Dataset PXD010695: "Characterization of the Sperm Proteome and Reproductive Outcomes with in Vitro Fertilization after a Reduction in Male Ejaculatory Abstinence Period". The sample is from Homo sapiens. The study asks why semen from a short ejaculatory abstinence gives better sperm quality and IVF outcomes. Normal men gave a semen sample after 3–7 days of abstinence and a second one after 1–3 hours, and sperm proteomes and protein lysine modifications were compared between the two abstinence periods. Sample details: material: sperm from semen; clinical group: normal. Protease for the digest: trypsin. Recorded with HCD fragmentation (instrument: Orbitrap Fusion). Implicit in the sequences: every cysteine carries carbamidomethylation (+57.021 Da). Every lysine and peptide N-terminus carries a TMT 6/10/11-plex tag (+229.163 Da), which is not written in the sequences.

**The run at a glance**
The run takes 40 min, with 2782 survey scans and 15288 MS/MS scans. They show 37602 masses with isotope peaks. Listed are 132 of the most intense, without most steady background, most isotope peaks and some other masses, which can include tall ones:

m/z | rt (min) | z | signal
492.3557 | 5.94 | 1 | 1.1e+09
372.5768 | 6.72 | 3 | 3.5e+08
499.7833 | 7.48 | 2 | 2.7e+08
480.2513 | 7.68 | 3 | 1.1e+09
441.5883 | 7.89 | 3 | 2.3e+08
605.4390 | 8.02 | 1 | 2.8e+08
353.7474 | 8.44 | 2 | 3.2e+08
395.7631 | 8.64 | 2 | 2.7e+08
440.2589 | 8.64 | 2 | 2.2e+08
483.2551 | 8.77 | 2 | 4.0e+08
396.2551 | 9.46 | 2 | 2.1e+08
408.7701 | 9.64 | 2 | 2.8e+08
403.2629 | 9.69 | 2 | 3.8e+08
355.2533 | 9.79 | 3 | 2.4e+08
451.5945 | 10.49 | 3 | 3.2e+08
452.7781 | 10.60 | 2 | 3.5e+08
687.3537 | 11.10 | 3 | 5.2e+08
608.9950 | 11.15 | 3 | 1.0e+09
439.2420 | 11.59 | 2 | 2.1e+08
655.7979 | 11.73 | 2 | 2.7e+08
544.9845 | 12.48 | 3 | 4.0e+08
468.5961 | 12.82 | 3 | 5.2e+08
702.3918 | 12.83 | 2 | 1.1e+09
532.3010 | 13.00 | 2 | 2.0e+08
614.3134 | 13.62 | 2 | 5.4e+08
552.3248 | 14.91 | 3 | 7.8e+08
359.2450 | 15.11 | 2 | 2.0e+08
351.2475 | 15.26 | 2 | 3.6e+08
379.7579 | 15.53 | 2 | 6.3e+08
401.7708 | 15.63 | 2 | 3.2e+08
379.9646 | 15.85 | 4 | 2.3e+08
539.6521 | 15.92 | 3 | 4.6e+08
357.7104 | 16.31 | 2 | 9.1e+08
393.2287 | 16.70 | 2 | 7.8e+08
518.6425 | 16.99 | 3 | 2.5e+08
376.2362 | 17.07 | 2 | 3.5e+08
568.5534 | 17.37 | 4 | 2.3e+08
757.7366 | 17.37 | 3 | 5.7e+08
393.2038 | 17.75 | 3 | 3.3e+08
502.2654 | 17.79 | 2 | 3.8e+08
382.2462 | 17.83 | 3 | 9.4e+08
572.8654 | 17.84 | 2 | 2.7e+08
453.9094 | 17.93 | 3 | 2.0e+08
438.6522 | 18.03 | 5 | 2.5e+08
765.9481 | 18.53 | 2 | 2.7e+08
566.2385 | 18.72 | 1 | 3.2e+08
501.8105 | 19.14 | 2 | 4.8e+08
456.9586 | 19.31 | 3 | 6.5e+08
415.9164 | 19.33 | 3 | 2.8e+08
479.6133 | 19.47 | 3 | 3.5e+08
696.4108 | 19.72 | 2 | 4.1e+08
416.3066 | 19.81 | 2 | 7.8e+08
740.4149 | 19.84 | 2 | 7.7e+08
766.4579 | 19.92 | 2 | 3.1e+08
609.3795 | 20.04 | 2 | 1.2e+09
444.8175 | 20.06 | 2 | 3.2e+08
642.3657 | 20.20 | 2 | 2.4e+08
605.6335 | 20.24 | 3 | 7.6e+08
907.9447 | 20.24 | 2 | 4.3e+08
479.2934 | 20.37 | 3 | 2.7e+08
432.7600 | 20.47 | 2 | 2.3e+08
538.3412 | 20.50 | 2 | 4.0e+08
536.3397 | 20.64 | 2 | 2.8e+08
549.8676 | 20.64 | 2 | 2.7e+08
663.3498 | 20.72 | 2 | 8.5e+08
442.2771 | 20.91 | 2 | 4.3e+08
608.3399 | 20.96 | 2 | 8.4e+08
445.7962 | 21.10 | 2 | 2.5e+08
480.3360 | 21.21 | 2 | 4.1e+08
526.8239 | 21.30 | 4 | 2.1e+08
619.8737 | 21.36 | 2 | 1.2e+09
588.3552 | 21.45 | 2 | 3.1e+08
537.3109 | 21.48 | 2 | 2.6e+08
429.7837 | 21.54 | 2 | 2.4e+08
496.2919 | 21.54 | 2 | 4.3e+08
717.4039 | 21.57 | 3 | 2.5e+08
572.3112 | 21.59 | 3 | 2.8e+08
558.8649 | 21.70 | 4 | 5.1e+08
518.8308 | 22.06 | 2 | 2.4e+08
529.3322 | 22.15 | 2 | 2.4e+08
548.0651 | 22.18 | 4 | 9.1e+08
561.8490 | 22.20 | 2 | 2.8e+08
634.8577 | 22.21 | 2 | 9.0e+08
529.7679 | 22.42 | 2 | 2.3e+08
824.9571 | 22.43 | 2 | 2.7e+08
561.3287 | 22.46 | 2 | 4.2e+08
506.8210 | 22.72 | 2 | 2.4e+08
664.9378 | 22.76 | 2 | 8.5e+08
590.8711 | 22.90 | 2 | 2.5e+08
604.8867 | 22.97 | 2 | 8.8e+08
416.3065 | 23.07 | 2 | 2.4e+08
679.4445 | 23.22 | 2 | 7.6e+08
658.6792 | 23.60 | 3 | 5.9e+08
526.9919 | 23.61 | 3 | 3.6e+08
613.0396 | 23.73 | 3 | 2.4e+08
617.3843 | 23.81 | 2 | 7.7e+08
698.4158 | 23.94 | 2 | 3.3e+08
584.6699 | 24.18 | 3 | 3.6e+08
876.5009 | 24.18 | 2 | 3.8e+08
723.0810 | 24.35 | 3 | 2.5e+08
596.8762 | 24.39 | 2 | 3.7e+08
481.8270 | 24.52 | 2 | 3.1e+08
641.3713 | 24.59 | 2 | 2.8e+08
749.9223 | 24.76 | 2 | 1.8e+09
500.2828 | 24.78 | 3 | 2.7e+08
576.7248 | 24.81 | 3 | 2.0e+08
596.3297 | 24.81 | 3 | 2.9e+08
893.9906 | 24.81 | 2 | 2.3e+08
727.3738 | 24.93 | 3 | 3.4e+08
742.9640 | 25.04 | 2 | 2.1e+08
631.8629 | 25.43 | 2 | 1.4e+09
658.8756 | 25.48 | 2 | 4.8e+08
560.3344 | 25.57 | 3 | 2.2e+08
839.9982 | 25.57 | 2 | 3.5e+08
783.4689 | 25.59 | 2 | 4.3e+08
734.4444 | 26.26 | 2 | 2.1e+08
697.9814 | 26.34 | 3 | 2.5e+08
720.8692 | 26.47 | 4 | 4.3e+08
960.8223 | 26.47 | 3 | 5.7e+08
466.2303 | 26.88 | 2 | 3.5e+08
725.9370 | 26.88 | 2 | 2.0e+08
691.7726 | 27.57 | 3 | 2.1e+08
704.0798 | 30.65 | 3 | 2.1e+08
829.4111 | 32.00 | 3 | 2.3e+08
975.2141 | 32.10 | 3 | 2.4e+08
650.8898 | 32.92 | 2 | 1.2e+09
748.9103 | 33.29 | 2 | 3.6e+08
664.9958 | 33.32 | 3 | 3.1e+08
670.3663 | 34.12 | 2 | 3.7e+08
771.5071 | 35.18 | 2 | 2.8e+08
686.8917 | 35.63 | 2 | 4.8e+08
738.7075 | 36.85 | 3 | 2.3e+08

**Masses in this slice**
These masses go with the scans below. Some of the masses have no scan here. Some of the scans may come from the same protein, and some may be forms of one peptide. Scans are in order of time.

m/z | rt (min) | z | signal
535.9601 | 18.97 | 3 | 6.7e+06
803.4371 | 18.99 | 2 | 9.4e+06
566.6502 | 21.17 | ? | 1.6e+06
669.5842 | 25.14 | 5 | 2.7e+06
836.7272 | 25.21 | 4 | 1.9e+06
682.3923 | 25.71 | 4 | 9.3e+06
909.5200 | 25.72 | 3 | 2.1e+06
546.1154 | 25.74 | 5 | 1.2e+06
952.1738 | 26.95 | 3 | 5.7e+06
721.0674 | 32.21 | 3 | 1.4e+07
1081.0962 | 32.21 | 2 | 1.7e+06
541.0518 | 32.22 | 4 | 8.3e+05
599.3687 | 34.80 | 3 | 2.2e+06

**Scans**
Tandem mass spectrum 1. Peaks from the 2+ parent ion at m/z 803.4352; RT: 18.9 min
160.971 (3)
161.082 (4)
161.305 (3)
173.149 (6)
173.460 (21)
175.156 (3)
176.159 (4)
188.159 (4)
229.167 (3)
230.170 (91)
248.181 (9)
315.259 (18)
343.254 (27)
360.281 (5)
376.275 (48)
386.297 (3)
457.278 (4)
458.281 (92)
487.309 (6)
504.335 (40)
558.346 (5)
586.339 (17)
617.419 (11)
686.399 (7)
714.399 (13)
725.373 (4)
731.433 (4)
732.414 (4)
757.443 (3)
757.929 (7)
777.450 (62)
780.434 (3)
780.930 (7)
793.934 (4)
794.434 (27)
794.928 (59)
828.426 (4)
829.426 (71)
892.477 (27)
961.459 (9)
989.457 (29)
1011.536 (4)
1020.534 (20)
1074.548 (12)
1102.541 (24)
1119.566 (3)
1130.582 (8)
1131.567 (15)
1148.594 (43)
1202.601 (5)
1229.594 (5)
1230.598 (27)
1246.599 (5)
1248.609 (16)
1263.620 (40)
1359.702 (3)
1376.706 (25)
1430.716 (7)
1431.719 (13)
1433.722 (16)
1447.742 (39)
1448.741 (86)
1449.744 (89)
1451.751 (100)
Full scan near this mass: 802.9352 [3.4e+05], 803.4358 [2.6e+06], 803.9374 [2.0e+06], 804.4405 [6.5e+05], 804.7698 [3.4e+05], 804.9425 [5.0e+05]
Possible sequences:
#1 LDQQDCIQK	99%
Fragment matches:
160.971 (3) = n/a
161.082 (4) = n/a
161.305 (3) = n/a
173.149 (6) = n/a
173.460 (21) = n/a
175.156 (3) = n/a
176.159 (4) = n/a
188.159 (4) = n/a
229.167 (3) = n/a
230.170 (91) = cleaved tag
248.181 (9) = n/a
315.259 (18) = a1
343.254 (27) = b1
360.281 (5) = n/a
376.275 (48) = y1
386.297 (3) = n/a
457.278 (4) = n/a
458.281 (92) = b2
487.309 (6) = y2-NH3
504.335 (40) = y2
558.346 (5) = a3
586.339 (17) = b3
617.419 (11) = y3
686.399 (7) = a4
714.399 (13) = b4
725.373 (4) = n/a
731.433 (4) = n/a
732.414 (4) = n/a
757.443 (3) = n/a
757.929 (7) = n/a
777.450 (62) = y4
780.434 (3) = n/a
780.930 (7) = n/a
793.934 (4) = n/a
794.434 (27) = prec-H2O 2+
794.928 (59) = prec-NH3 2+
828.426 (4) = n/a
829.426 (71) = b5
892.477 (27) = y5
961.459 (9) = a6
989.457 (29) = b6
1011.536 (4) = n/a
1020.534 (20) = y6
1074.548 (12) = a7
1102.541 (24) = b7
1119.566 (3) = n/a
1130.582 (8) = y7-H2O
1131.567 (15) = y7-NH3
1148.594 (43) = y7
1202.601 (5) = a8
1229.594 (5) = n/a
1230.598 (27) = b8
1246.599 (5) = y8-NH3
1248.609 (16) = n/a
1263.620 (40) = y8
1359.702 (3) = n/a
1376.706 (25) = n/a
1430.716 (7) = n/a
1431.719 (13) = n/a
1433.722 (16) = n/a
1447.742 (39) = n/a
1448.741 (86) = n/a
1449.744 (89) = n/a
1451.751 (100) = n/a

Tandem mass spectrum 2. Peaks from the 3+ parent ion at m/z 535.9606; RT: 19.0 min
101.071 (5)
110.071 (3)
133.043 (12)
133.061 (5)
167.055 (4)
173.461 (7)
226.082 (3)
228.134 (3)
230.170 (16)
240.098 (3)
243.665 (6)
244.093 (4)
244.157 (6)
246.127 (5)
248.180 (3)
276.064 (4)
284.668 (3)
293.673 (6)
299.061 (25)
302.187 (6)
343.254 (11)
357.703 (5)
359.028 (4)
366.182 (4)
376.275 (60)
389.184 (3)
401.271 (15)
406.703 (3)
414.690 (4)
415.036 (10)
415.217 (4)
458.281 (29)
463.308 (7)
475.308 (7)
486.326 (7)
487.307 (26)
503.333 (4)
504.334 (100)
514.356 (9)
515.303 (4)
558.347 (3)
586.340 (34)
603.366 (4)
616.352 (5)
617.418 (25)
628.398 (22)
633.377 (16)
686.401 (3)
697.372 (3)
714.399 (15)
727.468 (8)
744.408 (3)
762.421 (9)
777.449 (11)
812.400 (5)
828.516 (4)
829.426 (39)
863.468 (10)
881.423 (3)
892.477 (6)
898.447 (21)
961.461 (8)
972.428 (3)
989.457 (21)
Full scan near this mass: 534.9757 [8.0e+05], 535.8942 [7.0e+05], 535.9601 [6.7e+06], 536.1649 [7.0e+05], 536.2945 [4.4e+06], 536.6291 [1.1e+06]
Same neutral mass as scan 1, at another charge and at about the same time. The peaks in common include that scan's b4, b5, b6, y1, y2, y3, y4 and y5.
Possible sequences:
#1 LDQQDCIQK	99%
Fragment matches:
101.071 (5) = Q immonium
110.071 (3) = n/a
133.043 (12) = C(cam) immonium
133.061 (5) = n/a
167.055 (4) = n/a
173.461 (7) = n/a
226.082 (3) = n/a
228.134 (3) = n/a
230.170 (16) = cleaved tag
240.098 (3) = n/a
243.665 (6) = n/a
244.093 (4) = internal-DQ
244.157 (6) = y2-NH3 2+
246.127 (5) = n/a
248.180 (3) = n/a
276.064 (4) = internal-DC
284.668 (3) = n/a
293.673 (6) = n/a
299.061 (25) = n/a
302.187 (6) = n/a
343.254 (11) = b1
357.703 (5) = n/a
359.028 (4) = n/a
366.182 (4) = n/a
376.275 (60) = y1
389.184 (3) = n/a
401.271 (15) = n/a
406.703 (3) = n/a
414.690 (4) = n/a
415.036 (10) = n/a
415.217 (4) = n/a
458.281 (29) = b2
463.308 (7) = n/a
475.308 (7) = n/a
486.326 (7) = y2-H2O
487.307 (26) = y2-NH3
503.333 (4) = n/a
504.334 (100) = y2
514.356 (9) = n/a
515.303 (4) = n/a
558.347 (3) = a3
586.340 (34) = b3
603.366 (4) = n/a
616.352 (5) = n/a
617.418 (25) = y3
628.398 (22) = n/a
633.377 (16) = n/a
686.401 (3) = a4
697.372 (3) = b4-NH3
714.399 (15) = b4
727.468 (8) = n/a
744.408 (3) = n/a
762.421 (9) = n/a
777.449 (11) = y4
812.400 (5) = b5-NH3
828.516 (4) = n/a
829.426 (39) = b5
863.468 (10) = n/a
881.423 (3) = n/a
892.477 (6) = y5
898.447 (21) = n/a
961.461 (8) = a6
972.428 (3) = b6-NH3
989.457 (21) = b6

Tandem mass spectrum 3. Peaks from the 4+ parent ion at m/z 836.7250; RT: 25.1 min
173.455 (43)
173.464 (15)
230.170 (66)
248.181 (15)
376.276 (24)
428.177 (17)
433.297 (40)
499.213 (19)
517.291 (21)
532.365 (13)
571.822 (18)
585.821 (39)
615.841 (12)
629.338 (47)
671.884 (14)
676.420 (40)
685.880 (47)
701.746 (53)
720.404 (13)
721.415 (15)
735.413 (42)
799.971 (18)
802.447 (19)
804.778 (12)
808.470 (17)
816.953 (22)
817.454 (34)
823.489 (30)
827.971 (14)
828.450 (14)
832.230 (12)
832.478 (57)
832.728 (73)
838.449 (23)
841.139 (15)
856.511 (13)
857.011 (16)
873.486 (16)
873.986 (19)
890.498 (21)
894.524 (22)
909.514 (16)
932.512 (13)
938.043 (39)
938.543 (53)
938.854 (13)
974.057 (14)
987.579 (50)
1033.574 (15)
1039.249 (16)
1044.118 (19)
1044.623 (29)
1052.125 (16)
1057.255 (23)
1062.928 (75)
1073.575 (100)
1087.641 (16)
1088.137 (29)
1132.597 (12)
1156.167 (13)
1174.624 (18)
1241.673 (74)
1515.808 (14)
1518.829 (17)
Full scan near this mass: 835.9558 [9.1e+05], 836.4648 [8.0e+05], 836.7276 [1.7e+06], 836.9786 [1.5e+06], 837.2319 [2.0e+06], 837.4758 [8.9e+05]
Possible sequences:
#1 MEKGEHSIVYLKPSYAFGSVGK	99%
Fragment matches:
173.455 (43) = n/a
173.464 (15) = n/a
230.170 (66) = cleaved tag
248.181 (15) = n/a
376.276 (24) = y1
428.177 (17) = n/a
433.297 (40) = y2
499.213 (19) = n/a
517.291 (21) = b5 2+
532.365 (13) = y3
571.822 (18) = n/a
585.821 (39) = b6 2+
615.841 (12) = n/a
629.338 (47) = b7 2+
671.884 (14) = n/a
676.420 (40) = y5
685.880 (47) = b8 2+
701.746 (53) = b12 3+
720.404 (13) = n/a
721.415 (15) = n/a
735.413 (42) = b9 2+
799.971 (18) = y11 2+
802.447 (19) = n/a
804.778 (12) = n/a
808.470 (17) = n/a
816.953 (22) = b10 2+
817.454 (34) = b10 2+ M+1
823.489 (30) = y6
827.971 (14) = n/a
828.450 (14) = n/a
832.230 (12) = prec-H2O 4+
832.478 (57) = prec-NH3 4+
832.728 (73) = prec-NH3 4+ M+1
838.449 (23) = n/a
841.139 (15) = b16 3+
856.511 (13) = y12 2+
857.011 (16) = y12 2+ M+1
873.486 (16) = b11 2+
873.986 (19) = b11 2+ M+1
890.498 (21) = n/a
894.524 (22) = y7
909.514 (16) = n/a
932.512 (13) = n/a
938.043 (39) = y13 2+
938.543 (53) = y13 2+ M+1
938.854 (13) = n/a
974.057 (14) = n/a
987.579 (50) = y14 2+
1033.574 (15) = b5
1039.249 (16) = n/a
1044.118 (19) = y15 2+
1044.623 (29) = y15 2+ M+1
1052.125 (16) = b12 2+
1057.255 (23) = n/a
1062.928 (75) = n/a
1073.575 (100) = n/a
1087.641 (16) = y16 2+
1088.137 (29) = y16 2+ M+1
1132.597 (12) = n/a
1156.167 (13) = y17 2+
1174.624 (18) = n/a
1241.673 (74) = y10
1515.808 (14) = n/a
1518.829 (17) = n/a

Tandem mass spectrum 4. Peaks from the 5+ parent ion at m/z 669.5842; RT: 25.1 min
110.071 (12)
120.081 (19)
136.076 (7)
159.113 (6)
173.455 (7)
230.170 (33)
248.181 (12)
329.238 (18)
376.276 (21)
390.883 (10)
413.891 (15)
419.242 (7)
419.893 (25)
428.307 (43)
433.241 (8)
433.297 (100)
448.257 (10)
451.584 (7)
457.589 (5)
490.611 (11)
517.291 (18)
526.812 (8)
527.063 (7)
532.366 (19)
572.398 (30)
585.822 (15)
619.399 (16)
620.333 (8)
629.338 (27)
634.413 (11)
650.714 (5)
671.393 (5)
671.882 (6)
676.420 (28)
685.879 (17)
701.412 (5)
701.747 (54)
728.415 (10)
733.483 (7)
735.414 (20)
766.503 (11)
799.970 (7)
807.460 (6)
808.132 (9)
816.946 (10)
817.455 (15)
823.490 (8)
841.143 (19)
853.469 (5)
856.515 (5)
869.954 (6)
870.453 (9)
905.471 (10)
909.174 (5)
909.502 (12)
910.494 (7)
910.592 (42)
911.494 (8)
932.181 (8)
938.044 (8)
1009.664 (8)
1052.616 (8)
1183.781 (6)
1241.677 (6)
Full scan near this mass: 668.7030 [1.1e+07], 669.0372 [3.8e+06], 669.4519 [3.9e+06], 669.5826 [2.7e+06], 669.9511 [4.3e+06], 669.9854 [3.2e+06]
The same neutral mass as scan 3, in a different charge state and at about the same time. Recurring here: scan 3's y2, y3, y5, y6, y10, y11 2+, y12 2+ and y13 2+.
Possible sequences:
#1 MEKGEHSIVYLKPSYAFGSVGK	99%
Fragment matches:
110.071 (12) = H immonium
120.081 (19) = F immonium
136.076 (7) = Y immonium
159.113 (6) = n/a
173.455 (7) = n/a
230.170 (33) = cleaved tag
248.181 (12) = n/a
329.238 (18) = n/a
376.276 (21) = y1
390.883 (10) = b6 3+
413.891 (15) = n/a
419.242 (7) = n/a
419.893 (25) = b7 3+
428.307 (43) = n/a
433.241 (8) = n/a
433.297 (100) = y2
448.257 (10) = n/a
451.584 (7) = n/a
457.589 (5) = b8 3+
490.611 (11) = b9 3+
517.291 (18) = b5 2+
526.812 (8) = n/a
527.063 (7) = n/a
532.366 (19) = y3
572.398 (30) = n/a
585.822 (15) = b6 2+
619.399 (16) = y4
620.333 (8) = b7-H2O 2+
629.338 (27) = b7 2+
634.413 (11) = internal-YLK
650.714 (5) = n/a
671.393 (5) = n/a
671.882 (6) = n/a
676.420 (28) = y5
685.879 (17) = b8 2+
701.412 (5) = n/a
701.747 (54) = b12 3+
728.415 (10) = n/a
733.483 (7) = internal-VYLK
735.414 (20) = b9 2+
766.503 (11) = n/a
799.970 (7) = y11 2+
807.460 (6) = n/a
808.132 (9) = n/a
816.946 (10) = b10 2+
817.455 (15) = n/a
823.490 (8) = y6
841.143 (19) = b16 3+
853.469 (5) = n/a
856.515 (5) = y12 2+
869.954 (6) = n/a
870.453 (9) = n/a
905.471 (10) = n/a
909.174 (5) = b18 3+
909.502 (12) = b18 3+ M+1
910.494 (7) = n/a
910.592 (42) = n/a
911.494 (8) = n/a
932.181 (8) = n/a
938.044 (8) = y13 2+
1009.664 (8) = n/a
1052.616 (8) = n/a
1183.781 (6) = n/a
1241.677 (6) = y10

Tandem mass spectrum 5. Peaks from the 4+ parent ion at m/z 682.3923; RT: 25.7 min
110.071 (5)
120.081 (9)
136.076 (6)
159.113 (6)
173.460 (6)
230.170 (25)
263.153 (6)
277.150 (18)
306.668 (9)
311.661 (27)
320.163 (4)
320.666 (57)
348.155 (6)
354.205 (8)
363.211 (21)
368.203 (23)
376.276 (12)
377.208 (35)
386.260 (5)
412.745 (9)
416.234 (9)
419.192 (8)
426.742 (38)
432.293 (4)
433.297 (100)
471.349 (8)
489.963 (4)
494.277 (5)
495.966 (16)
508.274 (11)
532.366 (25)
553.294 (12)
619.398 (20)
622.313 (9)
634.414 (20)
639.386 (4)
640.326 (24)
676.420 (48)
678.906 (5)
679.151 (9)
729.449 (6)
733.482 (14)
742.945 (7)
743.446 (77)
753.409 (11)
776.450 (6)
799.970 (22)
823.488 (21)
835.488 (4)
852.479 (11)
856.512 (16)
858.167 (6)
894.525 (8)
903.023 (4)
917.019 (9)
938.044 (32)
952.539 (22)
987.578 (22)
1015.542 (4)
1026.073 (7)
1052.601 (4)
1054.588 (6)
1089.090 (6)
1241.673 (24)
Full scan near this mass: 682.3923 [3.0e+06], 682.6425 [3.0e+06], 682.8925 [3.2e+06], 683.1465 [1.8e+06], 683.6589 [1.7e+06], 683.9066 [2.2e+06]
Compared with scan 3, the neutral mass is about 617.33 Da lighter. The peaks in common include scan 3's y5, y6, y7, y10, y11 2+, y12 2+, y13 2+ and y14 2+. Moved by the same mass, divided by the ion's charge: that scan's b5 to 416.234 (b2 here), b6 2+ to 277.150 (b3 2+ here), b7 2+ to 320.666 (b4 2+ here), b8 2+ to 377.208 (b5 2+ here), b9 2+ to 426.742 (b6 2+ here).
Possible sequences:
#1 GEHSIVYLKPSYAFGSVGK	99%
Fragment matches:
110.071 (5) = H immonium
120.081 (9) = F immonium
136.076 (6) = Y immonium
159.113 (6) = n/a
173.460 (6) = n/a
230.170 (25) = cleaved tag
263.153 (6) = n/a
277.150 (18) = b3 2+
306.668 (9) = n/a
311.661 (27) = b4-H2O 2+
320.163 (4) = n/a
320.666 (57) = b4 2+
348.155 (6) = internal-PSY
354.205 (8) = n/a
363.211 (21) = n/a
368.203 (23) = b5-H2O 2+
376.276 (12) = y1
377.208 (35) = b5 2+
386.260 (5) = n/a
412.745 (9) = n/a
416.234 (9) = b2
419.192 (8) = internal-PSYA
426.742 (38) = b6 2+
432.293 (4) = n/a
433.297 (100) = y2
471.349 (8) = internal-LK
489.963 (4) = n/a
494.277 (5) = n/a
495.966 (16) = b9 3+
508.274 (11) = b7 2+
532.366 (25) = y3
553.294 (12) = b3
619.398 (20) = y4
622.313 (9) = b4-H2O
634.414 (20) = internal-YLK
639.386 (4) = n/a
640.326 (24) = b4
676.420 (48) = y5
678.906 (5) = n/a
679.151 (9) = n/a
729.449 (6) = n/a
733.482 (14) = internal-VYLK
742.945 (7) = n/a
743.446 (77) = b9 2+
753.409 (11) = b5
776.450 (6) = n/a
799.970 (22) = y11 2+
823.488 (21) = y6
835.488 (4) = b11 2+
852.479 (11) = b6
856.512 (16) = y12 2+
858.167 (6) = n/a
894.525 (8) = y7
903.023 (4) = n/a
917.019 (9) = b12 2+
938.044 (32) = y13 2+
952.539 (22) = b13 2+
987.578 (22) = y14 2+
1015.542 (4) = b7
1026.073 (7) = b14 2+
1052.601 (4) = n/a
1054.588 (6) = b15 2+
1089.090 (6) = b16-H2O 2+
1241.673 (24) = y10

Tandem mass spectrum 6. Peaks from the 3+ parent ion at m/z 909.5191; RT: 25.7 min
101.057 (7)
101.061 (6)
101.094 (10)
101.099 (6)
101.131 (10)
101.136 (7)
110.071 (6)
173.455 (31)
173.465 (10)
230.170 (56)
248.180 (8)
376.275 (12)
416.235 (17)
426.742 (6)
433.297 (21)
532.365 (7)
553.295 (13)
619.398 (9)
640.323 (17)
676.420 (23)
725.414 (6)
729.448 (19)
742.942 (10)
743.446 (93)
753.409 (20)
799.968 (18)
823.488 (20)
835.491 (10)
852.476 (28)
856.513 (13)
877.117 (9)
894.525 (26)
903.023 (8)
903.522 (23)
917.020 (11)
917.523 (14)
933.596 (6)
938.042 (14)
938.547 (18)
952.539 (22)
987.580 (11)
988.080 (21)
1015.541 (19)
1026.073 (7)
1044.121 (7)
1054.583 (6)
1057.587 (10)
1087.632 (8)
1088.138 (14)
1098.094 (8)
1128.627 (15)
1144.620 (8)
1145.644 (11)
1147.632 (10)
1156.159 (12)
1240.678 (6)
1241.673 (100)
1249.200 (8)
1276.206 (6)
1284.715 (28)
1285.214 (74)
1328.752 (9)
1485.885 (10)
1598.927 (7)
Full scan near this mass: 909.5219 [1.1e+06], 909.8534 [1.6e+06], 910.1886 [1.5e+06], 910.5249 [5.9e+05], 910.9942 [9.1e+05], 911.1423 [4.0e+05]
Same neutral mass as scan 5, at another charge and at about the same time. Recurring here: scan 5's y5, y6, y7, y10, y11 2+, y12 2+, y13 2+ and y14 2+.
Possible sequences:
#1 GEHSIVYLKPSYAFGSVGK	99%
Fragment matches:
101.057 (7) = n/a
101.061 (6) = n/a
101.094 (10) = n/a
101.099 (6) = n/a
101.131 (10) = n/a
101.136 (7) = n/a
110.071 (6) = H immonium
173.455 (31) = n/a
173.465 (10) = n/a
230.170 (56) = cleaved tag
248.180 (8) = n/a
376.275 (12) = y1
416.235 (17) = b2
426.742 (6) = b6 2+
433.297 (21) = y2
532.365 (7) = y3
553.295 (13) = b3
619.398 (9) = y4
640.323 (17) = b4
676.420 (23) = y5
725.414 (6) = a5
729.448 (19) = n/a
742.942 (10) = n/a
743.446 (93) = b9 2+
753.409 (20) = b5
799.968 (18) = y11 2+
823.488 (20) = y6
835.491 (10) = b11 2+
852.476 (28) = b6
856.513 (13) = y12 2+
877.117 (9) = n/a
894.525 (26) = y7
903.023 (8) = n/a
903.522 (23) = prec-H2O 3+
917.020 (11) = b12 2+
917.523 (14) = b12 2+ M+1
933.596 (6) = n/a
938.042 (14) = y13 2+
938.547 (18) = y13 2+ M+1
952.539 (22) = b13 2+
987.580 (11) = y14 2+
988.080 (21) = y14 2+ M+1
1015.541 (19) = b7
1026.073 (7) = b14 2+
1044.121 (7) = y15 2+
1054.583 (6) = b15 2+
1057.587 (10) = y8
1087.632 (8) = y16 2+
1088.138 (14) = y16 2+ M+1
1098.094 (8) = b16 2+
1128.627 (15) = b8
1144.620 (8) = y9
1145.644 (11) = n/a
1147.632 (10) = b17 2+
1156.159 (12) = y17 2+
1240.678 (6) = n/a
1241.673 (100) = y10
1249.200 (8) = n/a
1276.206 (6) = n/a
1284.715 (28) = n/a
1285.214 (74) = n/a
1328.752 (9) = n/a
1485.885 (10) = b9
1598.927 (7) = y11

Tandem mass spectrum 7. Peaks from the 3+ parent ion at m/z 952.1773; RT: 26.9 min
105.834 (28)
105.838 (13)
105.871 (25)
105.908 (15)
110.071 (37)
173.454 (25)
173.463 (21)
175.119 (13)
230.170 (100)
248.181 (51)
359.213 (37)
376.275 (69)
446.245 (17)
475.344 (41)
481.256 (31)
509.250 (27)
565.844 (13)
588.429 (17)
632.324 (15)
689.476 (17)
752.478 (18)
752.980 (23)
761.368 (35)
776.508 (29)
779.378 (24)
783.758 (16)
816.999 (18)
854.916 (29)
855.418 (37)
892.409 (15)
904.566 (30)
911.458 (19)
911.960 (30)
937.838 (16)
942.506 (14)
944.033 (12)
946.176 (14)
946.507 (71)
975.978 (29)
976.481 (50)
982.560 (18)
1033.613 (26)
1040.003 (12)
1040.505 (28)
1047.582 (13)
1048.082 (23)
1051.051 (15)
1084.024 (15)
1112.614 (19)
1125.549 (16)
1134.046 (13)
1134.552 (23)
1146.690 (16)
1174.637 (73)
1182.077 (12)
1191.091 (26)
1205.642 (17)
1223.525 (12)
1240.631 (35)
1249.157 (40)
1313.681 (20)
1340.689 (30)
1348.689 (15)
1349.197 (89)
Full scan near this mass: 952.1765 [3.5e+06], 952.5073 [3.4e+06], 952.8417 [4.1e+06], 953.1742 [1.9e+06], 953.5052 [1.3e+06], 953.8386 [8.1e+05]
Possible sequences:
#1 ESWEMNSEEKLEQSTIVK	99%
Fragment matches:
105.834 (28) = n/a
105.838 (13) = n/a
105.871 (25) = n/a
105.908 (15) = n/a
110.071 (37) = n/a
173.454 (25) = n/a
173.463 (21) = n/a
175.119 (13) = n/a
230.170 (100) = cleaved tag
248.181 (51) = n/a
359.213 (37) = b1
376.275 (69) = y1
446.245 (17) = b2
475.344 (41) = y2
481.256 (31) = n/a
509.250 (27) = n/a
565.844 (13) = n/a
588.429 (17) = y3
632.324 (15) = b3
689.476 (17) = y4
752.478 (18) = y9 2+
752.980 (23) = y9 2+ M+1
761.368 (35) = b4
776.508 (29) = y5
779.378 (24) = n/a
783.758 (16) = n/a
816.999 (18) = y10 2+
854.916 (29) = b10 2+
855.418 (37) = b10 2+ M+1
892.409 (15) = b5
904.566 (30) = y6
911.458 (19) = b11 2+
911.960 (30) = b11 2+ M+1
937.838 (16) = n/a
942.506 (14) = n/a
944.033 (12) = n/a
946.176 (14) = prec-H2O 3+
946.507 (71) = prec-NH3 3+
975.978 (29) = b12 2+
976.481 (50) = b12 2+ M+1
982.560 (18) = n/a
1033.613 (26) = y7
1040.003 (12) = b13 2+
1040.505 (28) = b13 2+ M+1
1047.582 (13) = y14 2+
1048.082 (23) = y14 2+ M+1
1051.051 (15) = n/a
1084.024 (15) = n/a
1112.614 (19) = n/a
1125.549 (16) = n/a
1134.046 (13) = b15 2+
1134.552 (23) = b15 2+ M+1
1146.690 (16) = y8
1174.637 (73) = n/a
1182.077 (12) = b16-NH3 2+
1191.091 (26) = n/a
1205.642 (17) = n/a
1223.525 (12) = n/a
1240.631 (35) = n/a
1249.157 (40) = n/a
1313.681 (20) = n/a
1340.689 (30) = n/a
1348.689 (15) = n/a
1349.197 (89) = n/a

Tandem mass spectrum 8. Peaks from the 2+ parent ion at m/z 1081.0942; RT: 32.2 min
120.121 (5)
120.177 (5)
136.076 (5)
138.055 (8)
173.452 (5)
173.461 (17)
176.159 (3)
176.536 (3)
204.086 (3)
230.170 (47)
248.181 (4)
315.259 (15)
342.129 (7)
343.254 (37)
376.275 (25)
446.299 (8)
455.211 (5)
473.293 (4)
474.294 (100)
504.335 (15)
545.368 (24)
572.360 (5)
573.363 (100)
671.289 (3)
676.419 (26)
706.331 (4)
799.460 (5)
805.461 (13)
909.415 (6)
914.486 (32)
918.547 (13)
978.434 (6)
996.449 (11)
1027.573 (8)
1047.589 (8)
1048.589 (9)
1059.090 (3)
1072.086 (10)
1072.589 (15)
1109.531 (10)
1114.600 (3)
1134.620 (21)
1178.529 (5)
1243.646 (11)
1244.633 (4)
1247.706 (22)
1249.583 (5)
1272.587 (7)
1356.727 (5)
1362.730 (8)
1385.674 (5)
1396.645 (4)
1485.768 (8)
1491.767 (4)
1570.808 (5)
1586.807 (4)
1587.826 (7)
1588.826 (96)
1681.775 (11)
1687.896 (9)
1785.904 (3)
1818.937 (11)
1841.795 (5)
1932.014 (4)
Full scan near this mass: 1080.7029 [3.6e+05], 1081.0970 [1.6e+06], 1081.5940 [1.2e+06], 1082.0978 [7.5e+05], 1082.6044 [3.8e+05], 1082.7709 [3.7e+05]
Possible sequences:
#1 LMVPEDISELETAQK	99%
Fragment matches:
120.121 (5) = n/a
120.177 (5) = n/a
136.076 (5) = n/a
138.055 (8) = n/a
173.452 (5) = n/a
173.461 (17) = n/a
176.159 (3) = n/a
176.536 (3) = n/a
204.086 (3) = n/a
230.170 (47) = cleaved tag
248.181 (4) = n/a
315.259 (15) = a1
342.129 (7) = internal-PED
343.254 (37) = b1
376.275 (25) = y1
446.299 (8) = a2
455.211 (5) = internal-PEDI
473.293 (4) = n/a
474.294 (100) = b2
504.335 (15) = y2
545.368 (24) = a3
572.360 (5) = n/a
573.363 (100) = b3
671.289 (3) = internal-PEDISE
676.419 (26) = y4
706.331 (4) = n/a
799.460 (5) = b5
805.461 (13) = y5
909.415 (6) = n/a
914.486 (32) = b6
918.547 (13) = y6
978.434 (6) = n/a
996.449 (11) = n/a
1027.573 (8) = b7
1047.589 (8) = y7
1048.589 (9) = y7 M+1
1059.090 (3) = n/a
1072.086 (10) = prec-H2O 2+
1072.589 (15) = prec-NH3 2+
1109.531 (10) = n/a
1114.600 (3) = b8
1134.620 (21) = y8
1178.529 (5) = n/a
1243.646 (11) = b9
1244.633 (4) = n/a
1247.706 (22) = y9
1249.583 (5) = n/a
1272.587 (7) = n/a
1356.727 (5) = b10
1362.730 (8) = y10
1385.674 (5) = n/a
1396.645 (4) = n/a
1485.768 (8) = b11
1491.767 (4) = y11
1570.808 (5) = y12-H2O
1586.807 (4) = b12
1587.826 (7) = n/a
1588.826 (96) = y12
1681.775 (11) = n/a
1687.896 (9) = y13
1785.904 (3) = b14
1818.937 (11) = y14
1841.795 (5) = n/a
1932.014 (4) = n/a

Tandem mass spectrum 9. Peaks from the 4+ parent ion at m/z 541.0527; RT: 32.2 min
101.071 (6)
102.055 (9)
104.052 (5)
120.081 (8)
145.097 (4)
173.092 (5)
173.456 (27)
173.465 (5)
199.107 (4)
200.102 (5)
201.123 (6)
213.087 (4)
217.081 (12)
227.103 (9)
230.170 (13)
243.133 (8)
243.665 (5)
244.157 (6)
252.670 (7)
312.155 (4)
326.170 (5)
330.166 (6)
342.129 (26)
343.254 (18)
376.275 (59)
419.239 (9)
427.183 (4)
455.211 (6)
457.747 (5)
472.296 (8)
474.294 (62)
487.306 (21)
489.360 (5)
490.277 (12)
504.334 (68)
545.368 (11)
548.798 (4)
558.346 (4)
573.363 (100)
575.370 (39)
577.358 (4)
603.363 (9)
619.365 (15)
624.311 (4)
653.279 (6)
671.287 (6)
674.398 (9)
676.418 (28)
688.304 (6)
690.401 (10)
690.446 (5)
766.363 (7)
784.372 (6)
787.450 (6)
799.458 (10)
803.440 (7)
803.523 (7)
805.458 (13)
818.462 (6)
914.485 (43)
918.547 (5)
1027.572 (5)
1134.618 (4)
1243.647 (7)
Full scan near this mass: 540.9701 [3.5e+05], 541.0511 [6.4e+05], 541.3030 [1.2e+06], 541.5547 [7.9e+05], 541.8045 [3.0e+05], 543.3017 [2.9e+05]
Same neutral mass as scan 8, in a different charge state and at about the same time. The peaks in common include scan 8's b7, b9, y1, y2, y4, y5, y6 and y8.
Possible sequences:
#1 LMVPEDISELETAQK	99%
Fragment matches:
101.071 (6) = Q immonium
102.055 (9) = E immonium
104.052 (5) = M immonium
120.081 (8) = n/a
145.097 (4) = internal-TA-CO
173.092 (5) = internal-TA
173.456 (27) = n/a
173.465 (5) = n/a
199.107 (4) = internal-PE-CO
200.102 (5) = internal-AQ
201.123 (6) = internal-IS
213.087 (4) = n/a
217.081 (12) = internal-SE
227.103 (9) = internal-PE
230.170 (13) = cleaved tag
243.133 (8) = internal-EL
243.665 (5) = n/a
244.157 (6) = y2-NH3 2+
252.670 (7) = y2 2+
312.155 (4) = internal-ISE-H2O
326.170 (5) = internal-VPE
330.166 (6) = internal-ISE
342.129 (26) = internal-PED
343.254 (18) = b1
376.275 (59) = y1
419.239 (9) = n/a
427.183 (4) = n/a
455.211 (6) = internal-PEDI
457.747 (5) = n/a
472.296 (8) = n/a
474.294 (62) = b2
487.306 (21) = y2-NH3
489.360 (5) = n/a
490.277 (12) = n/a
504.334 (68) = y2
545.368 (11) = a3
548.798 (4) = n/a
558.346 (4) = y3-NH3
573.363 (100) = b3
575.370 (39) = y3
577.358 (4) = n/a
603.363 (9) = n/a
619.365 (15) = n/a
624.311 (4) = n/a
653.279 (6) = n/a
671.287 (6) = internal-PEDISE
674.398 (9) = n/a
676.418 (28) = y4
688.304 (6) = n/a
690.401 (10) = n/a
690.446 (5) = n/a
766.363 (7) = n/a
784.372 (6) = n/a
787.450 (6) = y5-H2O
799.458 (10) = b5
803.440 (7) = n/a
803.523 (7) = n/a
805.458 (13) = y5
818.462 (6) = n/a
914.485 (43) = b6
918.547 (5) = y6
1027.572 (5) = b7
1134.618 (4) = y8
1243.647 (7) = b9

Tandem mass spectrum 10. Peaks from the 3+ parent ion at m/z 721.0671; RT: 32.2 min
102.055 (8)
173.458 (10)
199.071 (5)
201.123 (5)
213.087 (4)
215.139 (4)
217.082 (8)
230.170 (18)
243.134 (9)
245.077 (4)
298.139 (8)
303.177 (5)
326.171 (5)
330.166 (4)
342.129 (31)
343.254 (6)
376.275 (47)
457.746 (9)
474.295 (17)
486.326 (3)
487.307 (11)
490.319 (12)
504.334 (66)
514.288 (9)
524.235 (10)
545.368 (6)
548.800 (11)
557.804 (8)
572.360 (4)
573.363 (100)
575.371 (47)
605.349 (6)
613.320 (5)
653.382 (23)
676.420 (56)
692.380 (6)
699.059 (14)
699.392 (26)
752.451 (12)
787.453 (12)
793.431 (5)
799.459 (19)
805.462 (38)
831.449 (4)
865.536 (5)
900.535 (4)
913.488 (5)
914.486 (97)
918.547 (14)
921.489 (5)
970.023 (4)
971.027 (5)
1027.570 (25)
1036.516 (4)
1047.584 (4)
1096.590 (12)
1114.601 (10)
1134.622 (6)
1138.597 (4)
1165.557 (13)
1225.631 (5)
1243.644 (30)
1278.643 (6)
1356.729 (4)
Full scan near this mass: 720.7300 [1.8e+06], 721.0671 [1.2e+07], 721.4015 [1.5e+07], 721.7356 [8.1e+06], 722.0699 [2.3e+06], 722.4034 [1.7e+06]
The same neutral mass as scan 9, in a different charge state and at about the same time. Recurring here: scan 9's b9, y1, y2, y3, y4, y5, y6 and y8.
Possible sequences:
#1 LMVPEDISELETAQK	99%
Fragment matches:
102.055 (8) = E immonium
173.458 (10) = n/a
199.071 (5) = internal-SE-H2O
201.123 (5) = internal-IS
213.087 (4) = n/a
215.139 (4) = internal-EL-CO
217.082 (8) = internal-SE
230.170 (18) = cleaved tag
243.134 (9) = internal-EL
245.077 (4) = internal-ED
298.139 (8) = n/a
303.177 (5) = n/a
326.171 (5) = internal-VPE
330.166 (4) = internal-ISE
342.129 (31) = internal-PED
343.254 (6) = b1
376.275 (47) = y1
457.746 (9) = n/a
474.295 (17) = b2
486.326 (3) = y2-H2O
487.307 (11) = y2-NH3
490.319 (12) = n/a
504.334 (66) = y2
514.288 (9) = n/a
524.235 (10) = n/a
545.368 (6) = a3
548.800 (11) = n/a
557.804 (8) = n/a
572.360 (4) = n/a
573.363 (100) = b3
575.371 (47) = y3
605.349 (6) = n/a
613.320 (5) = n/a
653.382 (23) = n/a
676.420 (56) = y4
692.380 (6) = n/a
699.059 (14) = n/a
699.392 (26) = n/a
752.451 (12) = n/a
787.453 (12) = y5-H2O
793.431 (5) = n/a
799.459 (19) = b5
805.462 (38) = y5
831.449 (4) = n/a
865.536 (5) = n/a
900.535 (4) = y6-H2O
913.488 (5) = n/a
914.486 (97) = b6
918.547 (14) = y6
921.489 (5) = n/a
970.023 (4) = n/a
971.027 (5) = n/a
1027.570 (25) = b7
1036.516 (4) = n/a
1047.584 (4) = y7
1096.590 (12) = b8-H2O
1114.601 (10) = b8
1134.622 (6) = y8
1138.597 (4) = n/a
1165.557 (13) = n/a
1225.631 (5) = b9-H2O
1243.644 (30) = b9
1278.643 (6) = n/a
1356.729 (4) = b10

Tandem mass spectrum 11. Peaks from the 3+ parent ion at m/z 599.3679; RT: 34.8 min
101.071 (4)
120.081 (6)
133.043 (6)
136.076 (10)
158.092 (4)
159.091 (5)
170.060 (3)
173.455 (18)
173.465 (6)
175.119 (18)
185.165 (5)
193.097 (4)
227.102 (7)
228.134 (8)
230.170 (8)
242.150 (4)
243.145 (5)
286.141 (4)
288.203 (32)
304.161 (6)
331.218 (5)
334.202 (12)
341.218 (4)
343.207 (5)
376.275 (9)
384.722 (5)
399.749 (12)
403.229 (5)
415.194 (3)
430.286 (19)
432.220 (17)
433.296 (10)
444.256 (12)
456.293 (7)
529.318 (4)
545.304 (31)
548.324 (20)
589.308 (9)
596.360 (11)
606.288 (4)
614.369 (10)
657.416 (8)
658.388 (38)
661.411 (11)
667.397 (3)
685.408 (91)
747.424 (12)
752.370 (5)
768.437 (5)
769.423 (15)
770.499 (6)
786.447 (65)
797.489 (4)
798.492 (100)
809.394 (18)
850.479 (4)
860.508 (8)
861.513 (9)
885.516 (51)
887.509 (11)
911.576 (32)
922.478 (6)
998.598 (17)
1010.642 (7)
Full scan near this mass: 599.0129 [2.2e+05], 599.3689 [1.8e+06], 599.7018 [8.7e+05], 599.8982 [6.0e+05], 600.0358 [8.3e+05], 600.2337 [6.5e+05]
Possible sequences:
#1 TVPSALLVQLIQER	99%
Fragment matches:
101.071 (4) = Q immonium
120.081 (6) = n/a
133.043 (6) = n/a
136.076 (10) = n/a
158.092 (4) = y1-NH3
159.091 (5) = n/a
170.060 (3) = n/a
173.455 (18) = n/a
173.465 (6) = n/a
175.119 (18) = y1
185.165 (5) = n/a
193.097 (4) = n/a
227.102 (7) = n/a
228.134 (8) = internal-VQ
230.170 (8) = cleaved tag
242.150 (4) = internal-QL
243.145 (5) = n/a
286.141 (4) = n/a
288.203 (32) = n/a
304.161 (6) = y2
331.218 (5) = b1
334.202 (12) = n/a
341.218 (4) = internal-LVQ
343.207 (5) = n/a
376.275 (9) = n/a
384.722 (5) = y6-H2O 2+
399.749 (12) = n/a
403.229 (5) = n/a
415.194 (3) = y3-NH3
430.286 (19) = b2
432.220 (17) = y3
433.296 (10) = n/a
444.256 (12) = n/a
456.293 (7) = n/a
529.318 (4) = n/a
545.304 (31) = y4
548.324 (20) = n/a
589.308 (9) = n/a
596.360 (11) = b4-H2O
606.288 (4) = n/a
614.369 (10) = b4
657.416 (8) = a5
658.388 (38) = y5
661.411 (11) = n/a
667.397 (3) = b5-H2O
685.408 (91) = b5
747.424 (12) = n/a
752.370 (5) = n/a
768.437 (5) = y6-H2O
769.423 (15) = y6-NH3
770.499 (6) = a6
786.447 (65) = y6
797.489 (4) = n/a
798.492 (100) = b6
809.394 (18) = n/a
850.479 (4) = n/a
860.508 (8) = n/a
861.513 (9) = n/a
885.516 (51) = y7
887.509 (11) = n/a
911.576 (32) = b7
922.478 (6) = n/a
998.598 (17) = y8
1010.642 (7) = b8

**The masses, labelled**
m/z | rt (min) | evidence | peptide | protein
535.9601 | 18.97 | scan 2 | LDQQDCIQK | AK8
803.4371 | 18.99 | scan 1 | LDQQDCIQK | AK8
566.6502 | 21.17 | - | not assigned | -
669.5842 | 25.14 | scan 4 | MEKGEHSIVYLKPSYAFGSVGK | FKBP4
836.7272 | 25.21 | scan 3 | MEKGEHSIVYLKPSYAFGSVGK | FKBP4
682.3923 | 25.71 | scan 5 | GEHSIVYLKPSYAFGSVGK | FKBP4
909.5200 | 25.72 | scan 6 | GEHSIVYLKPSYAFGSVGK | FKBP4
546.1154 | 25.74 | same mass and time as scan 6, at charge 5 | GEHSIVYLKPSYAFGSVGK | FKBP4
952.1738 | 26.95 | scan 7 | ESWEMNSEEKLEQSTIVK | FKBP4
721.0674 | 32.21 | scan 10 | LMVPEDISELETAQK | AK8
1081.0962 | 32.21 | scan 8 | LMVPEDISELETAQK | AK8
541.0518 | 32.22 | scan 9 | LMVPEDISELETAQK | AK8
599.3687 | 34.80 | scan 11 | TVPSALLVQLIQER | AK8

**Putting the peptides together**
- Scans 1, 2, 8, 9, 10 and 11: 3 peptides of Adenylate kinase 8 (AK8, Q96MA6). These scans cover residues 112-125, 204-218 and 340-348 of its 479 residues.
- Scans 3, 4, 5, 6 and 7: 3 peptides of Peptidyl-prolyl cis-trans isomerase FKBP4 (FKBP4, Q02790). These scans cover residues 211-232 and 257-274 of its 459 residues.